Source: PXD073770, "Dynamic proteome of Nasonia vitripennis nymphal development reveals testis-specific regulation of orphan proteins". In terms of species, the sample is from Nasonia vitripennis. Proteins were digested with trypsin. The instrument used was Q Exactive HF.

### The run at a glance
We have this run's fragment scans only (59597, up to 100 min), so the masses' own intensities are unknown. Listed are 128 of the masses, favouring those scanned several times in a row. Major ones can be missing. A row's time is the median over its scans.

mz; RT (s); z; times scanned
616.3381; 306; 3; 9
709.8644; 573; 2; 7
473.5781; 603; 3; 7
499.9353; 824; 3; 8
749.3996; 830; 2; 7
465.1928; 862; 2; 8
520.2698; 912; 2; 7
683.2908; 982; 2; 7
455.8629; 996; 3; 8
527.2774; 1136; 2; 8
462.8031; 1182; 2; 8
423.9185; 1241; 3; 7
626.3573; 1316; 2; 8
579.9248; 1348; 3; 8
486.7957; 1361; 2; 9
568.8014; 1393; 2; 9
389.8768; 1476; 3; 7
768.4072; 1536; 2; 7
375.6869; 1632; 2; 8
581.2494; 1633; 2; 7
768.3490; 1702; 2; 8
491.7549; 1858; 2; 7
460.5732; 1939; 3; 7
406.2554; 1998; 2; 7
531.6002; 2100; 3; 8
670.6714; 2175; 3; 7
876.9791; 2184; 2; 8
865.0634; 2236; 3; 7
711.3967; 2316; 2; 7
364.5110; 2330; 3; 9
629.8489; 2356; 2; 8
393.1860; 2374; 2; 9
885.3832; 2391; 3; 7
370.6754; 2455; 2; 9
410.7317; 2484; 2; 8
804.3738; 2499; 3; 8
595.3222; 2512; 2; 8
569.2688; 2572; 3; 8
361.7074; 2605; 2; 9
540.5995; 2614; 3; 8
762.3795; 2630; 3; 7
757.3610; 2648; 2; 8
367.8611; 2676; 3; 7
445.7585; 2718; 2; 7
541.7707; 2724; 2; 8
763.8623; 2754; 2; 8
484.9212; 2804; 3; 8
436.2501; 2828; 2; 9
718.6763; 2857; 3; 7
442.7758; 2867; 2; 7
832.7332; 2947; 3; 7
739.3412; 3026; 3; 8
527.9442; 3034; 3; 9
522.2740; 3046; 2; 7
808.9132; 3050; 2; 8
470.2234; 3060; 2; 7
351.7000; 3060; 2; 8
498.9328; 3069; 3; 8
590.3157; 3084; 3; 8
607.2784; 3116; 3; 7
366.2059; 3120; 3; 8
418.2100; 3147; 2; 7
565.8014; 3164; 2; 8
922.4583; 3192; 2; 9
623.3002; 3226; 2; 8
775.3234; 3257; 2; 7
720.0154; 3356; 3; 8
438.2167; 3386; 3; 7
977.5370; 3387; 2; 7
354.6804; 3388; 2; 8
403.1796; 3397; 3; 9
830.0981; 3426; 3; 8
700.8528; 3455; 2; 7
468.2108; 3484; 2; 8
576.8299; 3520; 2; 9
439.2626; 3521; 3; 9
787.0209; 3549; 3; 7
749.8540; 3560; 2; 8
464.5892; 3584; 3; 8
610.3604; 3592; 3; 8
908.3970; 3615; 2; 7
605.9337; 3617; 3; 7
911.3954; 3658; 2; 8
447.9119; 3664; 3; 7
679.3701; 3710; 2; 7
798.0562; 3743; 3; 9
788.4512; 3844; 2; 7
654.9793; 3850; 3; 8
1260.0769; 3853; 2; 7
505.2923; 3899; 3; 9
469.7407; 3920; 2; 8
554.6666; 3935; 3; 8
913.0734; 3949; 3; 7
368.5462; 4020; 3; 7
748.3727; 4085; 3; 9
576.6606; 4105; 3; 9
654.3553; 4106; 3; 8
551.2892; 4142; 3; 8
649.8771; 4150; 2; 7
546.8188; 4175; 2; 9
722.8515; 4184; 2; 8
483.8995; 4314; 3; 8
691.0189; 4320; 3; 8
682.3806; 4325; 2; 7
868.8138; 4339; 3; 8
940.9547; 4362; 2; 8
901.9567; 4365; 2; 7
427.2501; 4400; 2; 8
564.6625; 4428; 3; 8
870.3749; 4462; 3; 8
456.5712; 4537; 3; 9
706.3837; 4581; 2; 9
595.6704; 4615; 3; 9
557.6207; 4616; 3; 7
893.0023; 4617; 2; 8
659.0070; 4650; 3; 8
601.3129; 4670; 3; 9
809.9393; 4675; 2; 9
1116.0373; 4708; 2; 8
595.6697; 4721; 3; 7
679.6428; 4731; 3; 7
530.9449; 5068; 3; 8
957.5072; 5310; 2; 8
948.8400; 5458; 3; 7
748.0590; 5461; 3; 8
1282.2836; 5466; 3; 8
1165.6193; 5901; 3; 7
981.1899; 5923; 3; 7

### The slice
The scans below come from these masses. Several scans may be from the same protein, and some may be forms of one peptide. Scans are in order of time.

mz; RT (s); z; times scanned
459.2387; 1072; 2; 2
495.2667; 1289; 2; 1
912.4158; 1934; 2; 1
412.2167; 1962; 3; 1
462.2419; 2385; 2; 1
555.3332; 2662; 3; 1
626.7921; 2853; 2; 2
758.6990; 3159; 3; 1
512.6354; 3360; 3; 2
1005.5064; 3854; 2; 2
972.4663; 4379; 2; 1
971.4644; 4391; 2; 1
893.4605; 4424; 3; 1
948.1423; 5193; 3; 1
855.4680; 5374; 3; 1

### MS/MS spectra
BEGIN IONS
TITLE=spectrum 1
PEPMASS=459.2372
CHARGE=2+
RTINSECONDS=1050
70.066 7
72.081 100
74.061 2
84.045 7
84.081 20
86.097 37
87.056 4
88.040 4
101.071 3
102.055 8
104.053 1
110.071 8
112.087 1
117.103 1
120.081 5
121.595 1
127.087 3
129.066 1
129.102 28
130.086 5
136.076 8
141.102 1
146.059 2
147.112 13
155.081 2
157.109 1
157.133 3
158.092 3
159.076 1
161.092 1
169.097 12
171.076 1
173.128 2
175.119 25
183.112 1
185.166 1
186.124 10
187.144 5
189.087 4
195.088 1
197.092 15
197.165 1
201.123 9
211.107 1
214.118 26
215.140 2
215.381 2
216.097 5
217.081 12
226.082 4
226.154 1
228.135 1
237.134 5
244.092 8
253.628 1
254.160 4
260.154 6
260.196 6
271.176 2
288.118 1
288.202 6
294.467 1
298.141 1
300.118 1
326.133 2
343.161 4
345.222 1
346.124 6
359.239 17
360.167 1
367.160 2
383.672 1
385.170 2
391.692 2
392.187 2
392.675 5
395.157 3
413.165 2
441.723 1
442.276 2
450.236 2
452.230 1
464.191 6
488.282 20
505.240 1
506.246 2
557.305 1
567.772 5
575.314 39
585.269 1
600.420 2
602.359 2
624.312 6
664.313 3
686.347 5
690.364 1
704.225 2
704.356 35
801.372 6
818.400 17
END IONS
Sequences that fit:
1) VNESEAIR, 99%
Labelled peaks: 72.081 [Imm-V], 84.045 [Imm-E-H2O], 86.097 [Imm-L/I], 87.056 [Imm-N], 102.055 [Imm-E], 112.087 [Imm-R-NH3], 157.109 [y1-H2O], 158.092 [y1-NH3], 175.119 [y1], 186.124 [a2], 189.087 [int ES-CO], 197.092 [b2-NH3], 214.118 [b2], 216.097 [int NE-CO], 217.081 [int ES], 226.082 [int NE-H2O], 244.092 [int NE], 271.176 [y2-NH3], 288.118 [int SEA], 288.202 [y2], 326.133 [b3-NH3], 343.161 [b3], 346.124 [int ESE], 359.239 [y3], 413.165 [b4-NH3], 450.236 [precursor-H2O++], 488.282 [y4], 557.305 [y5-H2O], 575.314 [y5], 686.347 [y6-H2O], 704.356 [y6], 801.372 [y7-NH3], 818.400 [y7]

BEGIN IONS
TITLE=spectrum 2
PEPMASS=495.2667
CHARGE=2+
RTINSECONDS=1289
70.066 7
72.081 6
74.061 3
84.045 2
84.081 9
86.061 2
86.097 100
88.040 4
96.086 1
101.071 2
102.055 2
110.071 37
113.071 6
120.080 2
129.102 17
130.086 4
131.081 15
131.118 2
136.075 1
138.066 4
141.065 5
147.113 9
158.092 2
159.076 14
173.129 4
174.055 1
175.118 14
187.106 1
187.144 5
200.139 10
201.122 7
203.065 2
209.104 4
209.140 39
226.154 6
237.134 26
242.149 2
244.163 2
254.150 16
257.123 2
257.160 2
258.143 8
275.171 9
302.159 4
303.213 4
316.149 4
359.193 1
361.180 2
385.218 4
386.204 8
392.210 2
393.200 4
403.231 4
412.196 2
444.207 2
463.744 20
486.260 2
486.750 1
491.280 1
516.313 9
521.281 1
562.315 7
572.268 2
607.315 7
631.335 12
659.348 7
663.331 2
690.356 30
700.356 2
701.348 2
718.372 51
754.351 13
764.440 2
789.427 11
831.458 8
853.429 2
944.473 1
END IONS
Sequences that fit:
1) GTISDIQQK, 99%
Labelled peaks: 74.061 [Imm-T], 84.045 [Imm-Q-NH3], 84.081 [Imm-K-NH3], 86.097 [Imm-L/I], 88.040 [Imm-D], 101.071 [Imm-Q], 129.102 [y1-H2O], 130.086 [y1-NH3], 131.081 [a2], 141.065 [b2-H2O], 147.113 [y1], 159.076 [b2], 173.129 [int IS-CO], 201.122 [int IS], 203.065 [int SD], 242.149 [int IQ], 244.163 [a3], 254.150 [b3-H2O], 257.123 [int QQ], 257.160 [y2-H2O], 258.143 [y2-NH3], 275.171 [y2], 316.149 [int ISD], 359.193 [b4], 385.218 [y3-H2O], 386.204 [y3-NH3], 403.231 [y3], 444.207 [int SDIQ], 486.260 [precursor-H2O++], 486.750 [precursor-NH3++], 516.313 [y4], 631.335 [y5], 700.356 [y6-H2O], 701.348 [y6-NH3], 718.372 [y6], 831.458 [y7]
Likely co-fragmented peptide: HVM(+15.99)FVGER (2+, m/z 495.74): 175.118 [y1], 237.134 [b2], 361.180 [y3], 607.315 [y5], 754.351 [y6], 853.429 [y7]

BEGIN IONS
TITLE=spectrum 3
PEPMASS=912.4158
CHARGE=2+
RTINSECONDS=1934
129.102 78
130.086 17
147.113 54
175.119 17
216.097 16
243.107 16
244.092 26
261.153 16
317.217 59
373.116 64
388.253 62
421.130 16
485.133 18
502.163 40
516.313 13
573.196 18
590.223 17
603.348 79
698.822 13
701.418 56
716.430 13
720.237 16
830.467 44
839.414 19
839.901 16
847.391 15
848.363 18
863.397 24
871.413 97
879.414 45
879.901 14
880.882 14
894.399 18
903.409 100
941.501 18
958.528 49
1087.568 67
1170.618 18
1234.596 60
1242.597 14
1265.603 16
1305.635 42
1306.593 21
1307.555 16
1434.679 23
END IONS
Sequences that fit:
1) QNM(+15.99)EAM(+15.99)EQNLSQAGIK, 99%
Labelled peaks: 129.102 [y1-H2O], 130.086 [y1-NH3], 147.113 [y1], 216.097 [int SQ], 243.107 [b2], 317.217 [y3], 373.116 [b3-NH3], 388.253 [y4], 502.163 [b4-NH3], 516.313 [y5], 573.196 [b5-NH3], 590.223 [b5], 603.348 [y6], 716.430 [y7], 720.237 [b6-NH3], 830.467 [y8], 903.409 [precursor-H2O++], 941.501 [y9-NH3], 958.528 [y9], 1087.568 [y10], 1234.596 [y11], 1305.635 [y12], 1434.679 [y13]

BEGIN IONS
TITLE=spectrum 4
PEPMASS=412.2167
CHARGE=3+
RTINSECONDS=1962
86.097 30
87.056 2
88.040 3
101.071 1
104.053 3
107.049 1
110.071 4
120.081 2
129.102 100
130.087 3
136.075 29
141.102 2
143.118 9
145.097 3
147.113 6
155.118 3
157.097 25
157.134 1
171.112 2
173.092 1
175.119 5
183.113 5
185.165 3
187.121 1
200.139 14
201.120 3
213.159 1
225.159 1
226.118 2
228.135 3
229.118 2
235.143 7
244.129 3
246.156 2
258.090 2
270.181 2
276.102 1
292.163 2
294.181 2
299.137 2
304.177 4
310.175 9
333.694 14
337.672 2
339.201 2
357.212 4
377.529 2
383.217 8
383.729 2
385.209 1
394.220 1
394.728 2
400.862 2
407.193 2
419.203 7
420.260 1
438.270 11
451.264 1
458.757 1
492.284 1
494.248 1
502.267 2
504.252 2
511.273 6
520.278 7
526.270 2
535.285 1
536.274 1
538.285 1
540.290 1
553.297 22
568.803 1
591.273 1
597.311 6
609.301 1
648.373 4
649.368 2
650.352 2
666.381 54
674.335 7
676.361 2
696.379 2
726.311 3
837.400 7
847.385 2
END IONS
Sequences that fit:
1) NLGIYYQHAR, 99%
Labelled peaks: 86.097 [Imm-L/I], 87.056 [a1], 101.071 [Imm-Q], 110.071 [Imm-H], 136.075 [Imm-Y], 175.119 [y1], 200.139 [a2], 228.135 [b2], 246.156 [y2], 337.672 [y5++], 383.217 [y3], 419.203 [y6++], 494.248 [y4-NH3], 504.252 [y8++], 511.273 [y4], 674.335 [y5], 837.400 [y6]
Likely co-fragmented peptide: YVGSMVADVHR (3+, m/z 411.87): 407.193 [b4], 526.270 [y4], 597.311 [y5], 696.379 [y6]

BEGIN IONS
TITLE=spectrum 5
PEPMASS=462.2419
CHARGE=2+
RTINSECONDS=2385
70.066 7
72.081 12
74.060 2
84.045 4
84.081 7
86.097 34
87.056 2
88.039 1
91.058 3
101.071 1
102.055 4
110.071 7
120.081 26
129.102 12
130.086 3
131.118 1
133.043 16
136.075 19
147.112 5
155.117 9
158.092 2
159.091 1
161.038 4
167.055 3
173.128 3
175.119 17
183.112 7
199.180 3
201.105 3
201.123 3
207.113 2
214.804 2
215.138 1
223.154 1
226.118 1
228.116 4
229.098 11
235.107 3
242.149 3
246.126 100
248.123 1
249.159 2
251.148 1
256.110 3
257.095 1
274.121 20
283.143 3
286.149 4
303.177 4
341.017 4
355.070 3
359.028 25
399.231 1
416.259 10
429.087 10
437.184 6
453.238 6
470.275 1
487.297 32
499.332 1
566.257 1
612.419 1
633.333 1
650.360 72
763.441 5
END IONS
Sequences that fit:
1) C(+57.02)LYALQR, 99%
Labelled peaks: 84.045 [Imm-Q-NH3], 86.097 [Imm-L/I], 101.071 [Imm-Q], 133.043 [a1], 136.075 [Imm-Y], 158.092 [y1-NH3], 175.119 [y1], 207.113 [int YA-CO], 235.107 [int YA], 242.149 [int LQ], 246.126 [a2], 256.110 [b2-H2O], 274.121 [b2], 286.149 [y2-NH3], 303.177 [y2], 399.231 [y3-NH3], 416.259 [y3], 437.184 [b3], 453.238 [precursor-H2O++], 470.275 [y4-NH3], 487.297 [y4], 633.333 [y5-NH3], 650.360 [y5], 763.441 [y6]

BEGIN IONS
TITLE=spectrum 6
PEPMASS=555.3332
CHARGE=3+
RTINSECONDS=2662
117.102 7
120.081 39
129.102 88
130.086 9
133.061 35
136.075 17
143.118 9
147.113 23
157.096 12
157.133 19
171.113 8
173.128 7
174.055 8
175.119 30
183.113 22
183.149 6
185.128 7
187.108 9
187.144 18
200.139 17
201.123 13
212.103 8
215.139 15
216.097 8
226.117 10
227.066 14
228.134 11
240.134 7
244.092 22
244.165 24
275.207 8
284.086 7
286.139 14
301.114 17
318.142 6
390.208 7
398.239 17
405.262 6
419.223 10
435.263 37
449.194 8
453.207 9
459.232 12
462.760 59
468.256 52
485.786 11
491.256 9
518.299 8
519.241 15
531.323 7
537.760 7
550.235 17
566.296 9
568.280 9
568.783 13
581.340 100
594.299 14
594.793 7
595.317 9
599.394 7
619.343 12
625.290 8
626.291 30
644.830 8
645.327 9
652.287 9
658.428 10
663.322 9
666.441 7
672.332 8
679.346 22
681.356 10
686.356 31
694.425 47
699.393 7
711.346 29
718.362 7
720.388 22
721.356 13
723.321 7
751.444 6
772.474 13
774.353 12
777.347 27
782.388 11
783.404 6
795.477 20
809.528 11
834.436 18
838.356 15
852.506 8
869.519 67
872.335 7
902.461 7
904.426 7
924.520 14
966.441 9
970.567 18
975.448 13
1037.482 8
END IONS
Sequences that fit:
1) RVPDIITPNGLNVKK, 99%
Labelled peaks: 120.081 [b2-NH3++], 129.102 [y1-H2O], 130.086 [y1-NH3], 147.113 [y1], 226.117 [b4-NH3++], 275.207 [y2], 398.239 [b7++], 435.263 [y8++], 468.256 [b4], 485.786 [y9++], 581.340 [b5], 595.317 [int PNGLNV], 658.428 [y6], 694.425 [b6], 772.474 [y7], 795.477 [b7], 869.519 [y8], 970.567 [y9]
Likely co-fragmented peptide: DQGIDVAKDAM(+15.99)AMQR (3+, m/z 555.60): 175.119 [y1], 244.092 [b2], 301.114 [b3], 652.287 [y5], 838.356 [y7], 1037.482 [y9]

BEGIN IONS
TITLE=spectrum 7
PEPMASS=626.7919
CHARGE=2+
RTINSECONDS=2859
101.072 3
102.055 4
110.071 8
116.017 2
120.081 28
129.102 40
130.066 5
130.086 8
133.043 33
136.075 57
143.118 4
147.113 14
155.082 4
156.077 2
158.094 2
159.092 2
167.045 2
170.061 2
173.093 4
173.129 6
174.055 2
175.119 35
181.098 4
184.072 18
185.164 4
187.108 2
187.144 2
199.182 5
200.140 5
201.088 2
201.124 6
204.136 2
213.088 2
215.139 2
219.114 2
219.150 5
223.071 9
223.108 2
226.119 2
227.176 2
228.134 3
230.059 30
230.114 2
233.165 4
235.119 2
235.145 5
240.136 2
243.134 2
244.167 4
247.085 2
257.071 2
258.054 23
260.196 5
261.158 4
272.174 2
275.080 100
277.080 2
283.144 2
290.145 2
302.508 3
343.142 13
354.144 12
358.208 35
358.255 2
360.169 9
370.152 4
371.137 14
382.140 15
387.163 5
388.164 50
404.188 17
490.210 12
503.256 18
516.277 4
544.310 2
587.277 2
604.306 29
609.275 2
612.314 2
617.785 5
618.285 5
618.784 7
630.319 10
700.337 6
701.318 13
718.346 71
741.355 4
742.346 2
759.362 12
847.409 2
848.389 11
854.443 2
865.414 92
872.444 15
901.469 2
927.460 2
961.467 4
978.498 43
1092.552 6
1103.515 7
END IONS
Sequences that fit:
1) C(+57.02)NLFNTVNDR, 99%
Labelled peaks: 120.081 [Imm-F], 133.043 [a1], 158.094 [y1-NH3], 173.129 [int TV-CO], 175.119 [y1], 200.140 [int NL-CO], 201.124 [int TV], 228.134 [int NL], 233.165 [int LF-CO], 247.085 [a2], 257.071 [b2-H2O], 258.054 [b2-NH3], 261.158 [int LF], 275.080 [b2], 290.145 [y2], 360.169 [a3], 370.152 [b3-H2O], 371.137 [b3-NH3], 387.163 [y3-NH3], 388.164 [b3], 404.188 [y3], 503.256 [y4], 587.277 [y5-NH3], 604.306 [y5], 617.785 [precursor-H2O++], 618.285 [precursor-H2O++ M+1], 618.784 [precursor-H2O++ M+2], 700.337 [y6-H2O], 701.318 [y6-NH3], 718.346 [y6], 847.409 [y7-H2O], 848.389 [y7-NH3], 865.414 [y7], 961.467 [y8-NH3], 978.498 [y8]

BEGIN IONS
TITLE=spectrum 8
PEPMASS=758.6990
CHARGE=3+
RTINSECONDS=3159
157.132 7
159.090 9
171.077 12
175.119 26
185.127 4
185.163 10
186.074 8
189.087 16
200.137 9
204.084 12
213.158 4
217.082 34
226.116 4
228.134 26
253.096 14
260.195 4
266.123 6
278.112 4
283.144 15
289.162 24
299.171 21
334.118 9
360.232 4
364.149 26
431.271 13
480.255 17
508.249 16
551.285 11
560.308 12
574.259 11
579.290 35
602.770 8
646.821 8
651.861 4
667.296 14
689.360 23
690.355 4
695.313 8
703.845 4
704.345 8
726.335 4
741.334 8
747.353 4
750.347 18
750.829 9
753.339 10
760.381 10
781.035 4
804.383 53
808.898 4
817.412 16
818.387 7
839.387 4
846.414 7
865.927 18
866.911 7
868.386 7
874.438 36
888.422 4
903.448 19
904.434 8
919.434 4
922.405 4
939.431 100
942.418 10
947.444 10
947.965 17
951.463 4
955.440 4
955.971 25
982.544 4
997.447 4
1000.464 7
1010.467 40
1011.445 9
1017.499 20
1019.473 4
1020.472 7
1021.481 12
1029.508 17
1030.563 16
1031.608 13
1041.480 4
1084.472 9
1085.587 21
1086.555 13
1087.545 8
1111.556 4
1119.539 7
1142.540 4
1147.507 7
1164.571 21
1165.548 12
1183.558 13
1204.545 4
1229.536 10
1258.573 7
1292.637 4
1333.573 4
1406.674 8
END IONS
Sequences that fit:
1) TDFYNNLNKFNVDEEAGKR, 99%
Labelled peaks: 175.119 [y1], 189.087 [a2], 217.082 [b2], 360.232 [y3], 364.149 [b3], 431.271 [y4], 560.308 [y5], 646.821 [y11++], 689.360 [y6], 703.845 [y12++], 804.383 [y7], 808.898 [y14-NH3++], 817.412 [y14++], 865.927 [y15-NH3++], 868.386 [b7], 874.438 [y15++], 903.448 [y8], 922.405 [b15++], 947.444 [y16-NH3++], 955.971 [y16++], 1000.464 [y9-NH3], 1017.499 [y9], 1029.508 [y17++], 1041.480 [b18-H2O++], 1164.571 [y10], 1292.637 [y11]

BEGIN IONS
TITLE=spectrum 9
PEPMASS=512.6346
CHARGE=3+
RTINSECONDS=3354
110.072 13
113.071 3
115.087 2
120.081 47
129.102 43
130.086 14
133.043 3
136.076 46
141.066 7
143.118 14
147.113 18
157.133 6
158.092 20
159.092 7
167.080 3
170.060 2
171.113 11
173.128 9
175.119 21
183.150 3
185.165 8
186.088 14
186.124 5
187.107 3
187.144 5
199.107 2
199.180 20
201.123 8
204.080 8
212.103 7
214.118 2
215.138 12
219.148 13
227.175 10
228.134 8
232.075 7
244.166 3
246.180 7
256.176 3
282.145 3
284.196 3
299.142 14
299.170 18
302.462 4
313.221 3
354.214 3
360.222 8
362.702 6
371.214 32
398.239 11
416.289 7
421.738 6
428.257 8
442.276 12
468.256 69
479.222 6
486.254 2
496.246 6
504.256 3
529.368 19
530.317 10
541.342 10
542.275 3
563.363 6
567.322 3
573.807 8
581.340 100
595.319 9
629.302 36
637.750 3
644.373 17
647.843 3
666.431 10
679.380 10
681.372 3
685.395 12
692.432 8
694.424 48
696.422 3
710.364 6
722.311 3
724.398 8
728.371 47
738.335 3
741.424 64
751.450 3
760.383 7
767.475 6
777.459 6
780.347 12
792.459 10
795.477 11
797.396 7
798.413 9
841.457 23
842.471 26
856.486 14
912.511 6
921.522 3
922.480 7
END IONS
Against scan 6, this peptide measures about 128.10 Da lighter. Shared peaks include scan 6's b4, b5, b6, b7, b7++ and y1. Shifted by that mass, divided by the ion's charge: that scan's y7 to 644.373 (y6 here), y8 to 741.424 (y7 here), y8++ to 371.214 (y7++ here), y9 to 842.471 (y8 here), y9++ to 421.738 (y8++ here).
Sequences that fit:
1) RVPDIITPNGLNVK, 99%
Labelled peaks: 120.081 [b2-NH3++], 129.102 [y1-H2O], 130.086 [y1-NH3], 147.113 [y1], 246.180 [y2], 256.176 [b2], 360.222 [y3], 362.702 [y7-NH3++], 371.214 [y7++], 398.239 [b7++], 421.738 [y8++], 468.256 [b4], 496.246 [int PNGLN], 581.340 [b5], 595.319 [int PNGLNV], 644.373 [y6], 666.431 [a6], 694.424 [b6], 724.398 [y7-NH3], 741.424 [y7], 767.475 [a7], 777.459 [b7-H2O], 795.477 [b7], 842.471 [y8]

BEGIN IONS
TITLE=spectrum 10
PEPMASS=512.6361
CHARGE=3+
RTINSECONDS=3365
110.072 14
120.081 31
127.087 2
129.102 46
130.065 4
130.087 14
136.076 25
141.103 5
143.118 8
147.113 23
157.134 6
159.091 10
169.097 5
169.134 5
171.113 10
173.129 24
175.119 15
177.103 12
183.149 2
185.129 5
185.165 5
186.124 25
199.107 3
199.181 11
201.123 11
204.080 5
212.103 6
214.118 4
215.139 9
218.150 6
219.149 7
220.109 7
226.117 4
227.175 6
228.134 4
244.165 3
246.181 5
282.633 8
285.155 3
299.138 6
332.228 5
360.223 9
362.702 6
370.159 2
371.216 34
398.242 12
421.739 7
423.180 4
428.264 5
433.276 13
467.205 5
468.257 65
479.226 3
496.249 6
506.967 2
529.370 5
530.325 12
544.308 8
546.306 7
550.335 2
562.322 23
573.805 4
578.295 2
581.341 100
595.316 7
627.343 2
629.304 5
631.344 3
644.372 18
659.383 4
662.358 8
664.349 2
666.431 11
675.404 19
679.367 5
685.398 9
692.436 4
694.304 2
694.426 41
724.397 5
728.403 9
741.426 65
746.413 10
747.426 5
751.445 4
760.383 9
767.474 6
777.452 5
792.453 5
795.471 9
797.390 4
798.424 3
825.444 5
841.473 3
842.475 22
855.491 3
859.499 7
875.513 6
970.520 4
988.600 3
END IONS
Same precursor as scan 9 and at about the same time. The peaks in common include scan 9's y1, y2, y3, y6, y7, y7++, y8 and y8++.
Sequences that fit:
1) RVPDIITPNGLNVK, 99%
Labelled peaks: 120.081 [b2-NH3++], 129.102 [y1-H2O], 130.087 [y1-NH3], 143.118 [int GL-CO], 147.113 [y1], 171.113 [int GL], 186.124 [int NV-CO], 199.107 [int TP], 199.181 [int II-CO], 212.103 [int PN], 214.118 [int NV], 215.139 [int IT], 226.117 [b4-NH3++], 227.175 [int II], 228.134 [int LN], 246.181 [y2], 285.155 [int NGL], 360.223 [y3], 362.702 [y7-NH3++], 371.216 [y7++], 398.242 [b7++], 421.739 [y8++], 468.257 [b4], 496.249 [int PNGLN], 506.967 [precursor-NH3+++], 530.325 [y5], 581.341 [b5], 595.316 [int PNGLNV], 627.343 [y6-NH3], 644.372 [y6], 666.431 [a6], 694.426 [b6], 724.397 [y7-NH3], 741.426 [y7], 767.474 [a7], 777.452 [b7-H2O], 795.471 [b7], 825.444 [y8-NH3], 842.475 [y8]
Likely co-fragmented peptide: GFNKVLSLIETGKK (3+, m/z 511.97): 332.228 [y3], 433.276 [y4], 546.306 [b5], 562.322 [y5], 659.383 [b6], 675.404 [y6], 859.499 [b8], 988.600 [y9]

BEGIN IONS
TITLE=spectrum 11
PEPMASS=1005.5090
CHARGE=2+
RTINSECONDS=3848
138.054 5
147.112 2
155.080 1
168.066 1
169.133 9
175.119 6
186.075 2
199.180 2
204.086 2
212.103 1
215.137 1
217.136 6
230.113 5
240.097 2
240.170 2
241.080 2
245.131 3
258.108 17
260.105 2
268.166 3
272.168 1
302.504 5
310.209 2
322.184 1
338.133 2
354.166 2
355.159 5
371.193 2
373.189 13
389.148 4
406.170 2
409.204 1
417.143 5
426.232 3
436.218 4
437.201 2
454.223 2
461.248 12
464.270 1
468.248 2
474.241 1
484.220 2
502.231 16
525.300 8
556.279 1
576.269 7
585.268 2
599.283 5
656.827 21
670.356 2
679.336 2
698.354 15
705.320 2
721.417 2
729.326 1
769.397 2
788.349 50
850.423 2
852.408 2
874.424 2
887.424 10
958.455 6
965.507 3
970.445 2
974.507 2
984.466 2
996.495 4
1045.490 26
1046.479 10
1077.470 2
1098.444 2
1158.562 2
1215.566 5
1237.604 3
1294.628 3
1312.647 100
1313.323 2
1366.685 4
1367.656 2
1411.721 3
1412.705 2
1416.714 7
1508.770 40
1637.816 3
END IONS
Sequences that fit:
1) LMQEPVPGISAVPDDTNAR, 90%
Labelled peaks: 155.080 [int PG], 175.119 [y1], 217.136 [a2], 230.113 [int QE-CO], 240.097 [int QE-H2O], 245.131 [b2], 258.108 [int QE], 260.105 [int MQ], 268.166 [int PGI], 355.159 [int QEP], 373.189 [b3], 389.148 [int MQE], 426.232 [int PGISA], 461.248 [y4], 474.241 [a4], 484.220 [b4-H2O], 502.231 [b4], 525.300 [int PGISAV], 576.269 [y5], 599.283 [b5], 656.827 [y13++], 670.356 [a6], 698.354 [b6], 788.349 [y7], 874.424 [y17-H2O++], 887.424 [y8], 958.455 [y9], 965.507 [b9], 996.495 [precursor-H2O++], 1045.490 [y10], 1158.562 [y11], 1294.628 [y13-H2O], 1312.647 [y13], 1411.721 [y14], 1416.714 [b14-H2O], 1508.770 [y15], 1637.816 [y16]

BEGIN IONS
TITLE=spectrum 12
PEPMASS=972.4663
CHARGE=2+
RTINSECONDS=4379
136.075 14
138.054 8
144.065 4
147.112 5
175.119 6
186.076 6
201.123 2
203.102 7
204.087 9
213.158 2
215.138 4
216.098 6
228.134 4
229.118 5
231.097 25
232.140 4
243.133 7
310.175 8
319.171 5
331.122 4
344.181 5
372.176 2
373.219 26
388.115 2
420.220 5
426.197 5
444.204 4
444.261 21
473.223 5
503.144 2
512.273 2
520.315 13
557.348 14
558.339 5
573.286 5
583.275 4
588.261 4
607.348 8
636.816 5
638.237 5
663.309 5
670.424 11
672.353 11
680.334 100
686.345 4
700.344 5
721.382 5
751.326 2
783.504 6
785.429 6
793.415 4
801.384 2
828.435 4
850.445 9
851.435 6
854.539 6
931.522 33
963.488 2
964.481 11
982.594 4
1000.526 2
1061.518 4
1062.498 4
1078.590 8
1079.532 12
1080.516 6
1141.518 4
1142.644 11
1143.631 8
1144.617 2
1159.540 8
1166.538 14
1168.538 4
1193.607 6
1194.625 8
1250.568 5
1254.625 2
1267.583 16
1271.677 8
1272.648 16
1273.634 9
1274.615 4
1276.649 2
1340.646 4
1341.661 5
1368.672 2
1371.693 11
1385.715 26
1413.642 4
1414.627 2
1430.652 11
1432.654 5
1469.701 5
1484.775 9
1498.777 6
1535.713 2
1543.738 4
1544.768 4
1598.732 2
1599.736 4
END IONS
Sequences that fit:
1) TEIEEM(+15.99)DFPLNSPIYK with an M+2 precursor, 99%
Labelled peaks: 136.075 [Imm-Y], 147.112 [y1], 203.102 [a2], 231.097 [b2], 310.175 [y2], 344.181 [b3], 473.223 [b4], 520.315 [y4], 607.348 [y5], 721.382 [y6], 931.522 [y8], 1078.590 [y9], 1193.607 [y10], 1276.649 [y11-CH4SO], 1340.646 [y11], 1341.661 [y11 M+1], 1469.701 [y12], 1598.732 [y13], 1599.736 [y13 M+1]

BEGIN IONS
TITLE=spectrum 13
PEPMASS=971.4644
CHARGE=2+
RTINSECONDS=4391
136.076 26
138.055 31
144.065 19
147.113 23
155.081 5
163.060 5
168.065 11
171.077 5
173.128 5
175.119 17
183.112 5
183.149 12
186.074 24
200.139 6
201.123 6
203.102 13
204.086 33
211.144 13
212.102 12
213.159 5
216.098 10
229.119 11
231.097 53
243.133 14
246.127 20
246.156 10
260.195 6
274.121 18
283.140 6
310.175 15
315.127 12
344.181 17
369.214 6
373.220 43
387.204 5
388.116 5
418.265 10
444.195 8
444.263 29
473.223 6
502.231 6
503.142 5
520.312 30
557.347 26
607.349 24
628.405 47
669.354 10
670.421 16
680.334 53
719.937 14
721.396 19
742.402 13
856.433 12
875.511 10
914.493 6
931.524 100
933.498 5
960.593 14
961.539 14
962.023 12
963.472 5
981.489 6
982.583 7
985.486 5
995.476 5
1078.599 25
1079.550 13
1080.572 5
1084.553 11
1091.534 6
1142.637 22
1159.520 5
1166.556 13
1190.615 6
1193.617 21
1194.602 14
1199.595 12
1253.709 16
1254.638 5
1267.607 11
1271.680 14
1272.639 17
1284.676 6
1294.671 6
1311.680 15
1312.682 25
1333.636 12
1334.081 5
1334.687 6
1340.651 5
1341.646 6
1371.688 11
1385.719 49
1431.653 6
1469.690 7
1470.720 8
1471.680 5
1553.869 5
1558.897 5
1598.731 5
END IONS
Sequences that fit:
1) TEIEEM(+15.99)DFPLNSPIYK, 99%
Labelled peaks: 136.076 [Imm-Y], 147.113 [y1], 203.102 [a2], 231.097 [b2], 310.175 [y2], 344.181 [b3], 473.223 [b4], 520.312 [y4], 607.349 [y5], 914.493 [y8-NH3], 931.524 [y8], 1078.599 [y9], 1193.617 [y10], 1340.651 [y11], 1341.646 [y11 M+1], 1469.690 [y12], 1598.731 [y13]
Likely co-fragmented peptide: IDTNINEC(+57.02)QALILAPTR (2+, m/z 971.51): 175.119 [y1], 229.119 [b2], 373.220 [y3], 670.421 [y6], 1142.637 [y10], 1271.680 [y11], 1385.719 [y12]

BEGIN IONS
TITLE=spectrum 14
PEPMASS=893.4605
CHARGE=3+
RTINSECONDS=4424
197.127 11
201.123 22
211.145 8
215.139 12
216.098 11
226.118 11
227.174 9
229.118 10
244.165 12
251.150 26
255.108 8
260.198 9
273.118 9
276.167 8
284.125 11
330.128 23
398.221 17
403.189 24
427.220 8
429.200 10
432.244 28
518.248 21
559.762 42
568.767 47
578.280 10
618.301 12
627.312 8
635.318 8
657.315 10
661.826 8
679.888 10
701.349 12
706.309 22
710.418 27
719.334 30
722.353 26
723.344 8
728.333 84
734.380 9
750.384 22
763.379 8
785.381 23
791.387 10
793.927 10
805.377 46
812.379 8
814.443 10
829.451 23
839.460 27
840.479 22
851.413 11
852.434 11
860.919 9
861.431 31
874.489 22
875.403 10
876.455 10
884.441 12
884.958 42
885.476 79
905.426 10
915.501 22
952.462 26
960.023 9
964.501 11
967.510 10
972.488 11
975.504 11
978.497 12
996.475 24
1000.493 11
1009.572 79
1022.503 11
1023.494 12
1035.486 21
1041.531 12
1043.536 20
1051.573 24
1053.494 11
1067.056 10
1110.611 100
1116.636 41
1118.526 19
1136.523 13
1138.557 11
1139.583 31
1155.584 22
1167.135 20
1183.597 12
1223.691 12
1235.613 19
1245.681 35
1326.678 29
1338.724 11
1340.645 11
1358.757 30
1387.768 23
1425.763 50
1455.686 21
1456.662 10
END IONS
Sequences that fit:
1) AAAHMSHVFTTVSDITGLEAEHLLK, 99%
Labelled peaks: 260.198 [y2], 330.128 [int EAE], 403.189 [b8++], 518.248 [b10-H2O++], 568.767 [b11-H2O++], 618.301 [b12-H2O++], 627.312 [b12++], 661.826 [b13-H2O++], 706.309 [b7], 710.418 [y6], 719.334 [b14-H2O++], 728.333 [b14++], 805.377 [b8], 839.460 [y7], 952.462 [b9], 1009.572 [y9], 1035.486 [b10-H2O], 1053.494 [b10], 1110.611 [y10], 1136.523 [b11-H2O], 1155.584 [y21-H2O++], 1223.691 [y11], 1235.613 [b12-H2O], 1338.724 [y12], 1340.645 [b13], 1425.763 [y13], 1455.686 [b14]

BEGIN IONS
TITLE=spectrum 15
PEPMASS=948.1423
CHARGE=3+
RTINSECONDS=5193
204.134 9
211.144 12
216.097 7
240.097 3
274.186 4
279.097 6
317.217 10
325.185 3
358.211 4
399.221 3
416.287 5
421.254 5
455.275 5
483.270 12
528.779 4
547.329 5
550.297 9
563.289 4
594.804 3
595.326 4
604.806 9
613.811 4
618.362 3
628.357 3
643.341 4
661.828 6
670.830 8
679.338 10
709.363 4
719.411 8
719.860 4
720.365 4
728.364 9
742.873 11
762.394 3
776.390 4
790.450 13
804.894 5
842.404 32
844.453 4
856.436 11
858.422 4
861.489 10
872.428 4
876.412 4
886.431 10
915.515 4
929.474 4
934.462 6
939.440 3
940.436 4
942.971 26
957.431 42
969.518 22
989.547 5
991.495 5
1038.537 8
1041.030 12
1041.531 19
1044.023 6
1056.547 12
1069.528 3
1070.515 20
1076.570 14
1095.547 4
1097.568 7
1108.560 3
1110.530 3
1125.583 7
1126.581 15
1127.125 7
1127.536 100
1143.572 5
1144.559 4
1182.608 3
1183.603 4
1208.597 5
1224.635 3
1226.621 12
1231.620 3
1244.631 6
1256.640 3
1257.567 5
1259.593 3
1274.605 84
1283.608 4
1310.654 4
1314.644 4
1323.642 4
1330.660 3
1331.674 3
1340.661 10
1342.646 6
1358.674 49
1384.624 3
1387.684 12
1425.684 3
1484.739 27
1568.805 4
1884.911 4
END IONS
Sequences that fit:
1) VVFHPEFLSSTNPLFGLDYEEFVR, 99%
Labelled peaks: 211.144 [int PL], 216.097 [int TN], 274.186 [y2], 279.097 [int DY], 325.185 [int NPL], 358.211 [int PLF], 421.254 [y3], 455.275 [a4], 483.270 [b4], 528.779 [b9++], 550.297 [y4], 563.289 [b10-H2O++], 613.811 [b11-H2O++], 643.341 [int PLFGLD], 670.830 [b12-H2O++], 679.338 [y5], 709.363 [b6], 719.860 [b13-NH3++], 720.365 [b13-NH3++ M+1], 728.364 [b13++], 742.873 [y12++], 776.390 [b14-NH3++], 842.404 [y6], 856.436 [b7], 957.431 [y7], 969.518 [b8], 1038.537 [b9-H2O], 1056.547 [b9], 1070.515 [y8], 1125.583 [b10-H2O], 1127.536 [y9], 1143.572 [b10], 1226.621 [b11-H2O], 1244.631 [b11], 1257.567 [y10-NH3], 1274.605 [y10], 1340.661 [b12-H2O], 1358.674 [b12], 1387.684 [y11], 1484.739 [y12], 1568.805 [b14]

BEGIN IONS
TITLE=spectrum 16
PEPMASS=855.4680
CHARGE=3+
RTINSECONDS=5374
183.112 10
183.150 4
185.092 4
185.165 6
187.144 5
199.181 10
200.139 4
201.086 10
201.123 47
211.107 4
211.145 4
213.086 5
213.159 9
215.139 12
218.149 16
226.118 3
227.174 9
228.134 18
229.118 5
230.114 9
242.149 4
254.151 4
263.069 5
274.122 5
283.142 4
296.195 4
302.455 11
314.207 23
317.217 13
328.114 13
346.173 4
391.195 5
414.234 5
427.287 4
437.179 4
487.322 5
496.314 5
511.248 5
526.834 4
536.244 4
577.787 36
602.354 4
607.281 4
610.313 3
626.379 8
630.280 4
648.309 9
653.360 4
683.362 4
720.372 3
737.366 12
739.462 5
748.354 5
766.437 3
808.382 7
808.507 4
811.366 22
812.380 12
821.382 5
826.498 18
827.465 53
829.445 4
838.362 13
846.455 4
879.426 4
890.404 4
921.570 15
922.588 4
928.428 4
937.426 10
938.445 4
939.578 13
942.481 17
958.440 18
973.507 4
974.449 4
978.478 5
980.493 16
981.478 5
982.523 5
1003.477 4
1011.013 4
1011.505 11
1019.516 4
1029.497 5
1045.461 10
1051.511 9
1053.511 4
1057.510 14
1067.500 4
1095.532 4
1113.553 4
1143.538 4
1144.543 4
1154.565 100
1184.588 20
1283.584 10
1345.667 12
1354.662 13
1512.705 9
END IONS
Sequences that fit:
1) TVLLSLQALLSAAEPDDPQDAVVAK, 99%
Labelled peaks: 183.112 [b2-H2O], 185.092 [int PD-CO], 185.165 [int VL-CO], 199.181 [int LL-CO], 200.139 [y2-H2O], 201.086 [int AE], 201.123 [b2], 213.086 [int PD], 213.159 [int VL], 218.149 [y2], 226.118 [int PQ], 227.174 [int LL], 230.114 [int SAA], 242.149 [int LQ], 296.195 [b3-H2O], 314.207 [b3], 317.217 [y3], 328.114 [int PDD], 414.234 [y8++], 427.287 [b4], 487.322 [y5], 496.314 [b5-H2O], 511.248 [int PQDAV], 577.787 [y11++], 602.354 [y6], 748.354 [y15-NH3++], 826.498 [b8], 827.465 [y8], 921.570 [b9-H2O], 939.578 [b9], 942.481 [y9], 1057.510 [y10], 1154.565 [y11], 1354.662 [y13], 1512.705 [y15]

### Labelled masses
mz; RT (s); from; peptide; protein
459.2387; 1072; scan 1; VNESEAIR; UBC core domain-containing protein (A0A7M7TBU3)
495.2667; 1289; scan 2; GTISDIQQK; Glycogen [starch] synthase (A0A7M7R231)
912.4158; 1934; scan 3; QNM(+15.99)EAM(+15.99)EQNLSQAGIK; N-acetylneuraminate lyase (A0A7M7IZJ8)
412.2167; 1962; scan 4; NLGIYYQHAR; Glycogen [starch] synthase (A0A7M7R231)
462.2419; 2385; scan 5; C(+57.02)LYALQR; Glycogen [starch] synthase (A0A7M7R231)
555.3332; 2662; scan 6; RVPDIITPNGLNVKK; Glycogen [starch] synthase (A0A7M7R231)
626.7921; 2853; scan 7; C(+57.02)NLFNTVNDR; Glycogen [starch] synthase (A0A7M7R231)
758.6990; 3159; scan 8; TDFYNNLNKFNVDEEAGKR; Glycogen [starch] synthase (A0A7M7R231)
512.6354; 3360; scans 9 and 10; RVPDIITPNGLNVK; Glycogen [starch] synthase (A0A7M7R231)
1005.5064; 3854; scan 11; LMQEPVPGISAVPDDTNAR; UBC core domain-containing protein (A0A7M7TBU3)
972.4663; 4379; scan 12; TEIEEM(+15.99)DFPLNSPIYK with an M+2 precursor; Glycogen [starch] synthase (A0A7M7R231)
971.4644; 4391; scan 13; TEIEEM(+15.99)DFPLNSPIYK; Glycogen [starch] synthase (A0A7M7R231)
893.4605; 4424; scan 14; AAAHMSHVFTTVSDITGLEAEHLLK; Glycogen [starch] synthase (A0A7M7R231)
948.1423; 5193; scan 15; VVFHPEFLSSTNPLFGLDYEEFVR; Glycogen [starch] synthase (A0A7M7R231)
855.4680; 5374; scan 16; TVLLSLQALLSAAEPDDPQDAVVAK; a variant or close relative of UBC core domain-containing protein (A0A7M7TBU3)

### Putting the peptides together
- Scans 1, 11 and 16: 3 peptides of UBC core domain-containing protein (100115951, A0A7M7TBU3) or of its close relatives.
- Scans 2, 4, 5, 6, 7, 8, 9, 10, 12, 13, 14 and 15: 10 peptides of Glycogen [starch] synthase (A0A7M7R231). These scans cover residues 81-96, 229-247, 258-297, 402-410, 442-448, 474-483, 486-509 and 611-620 of its 691 residues.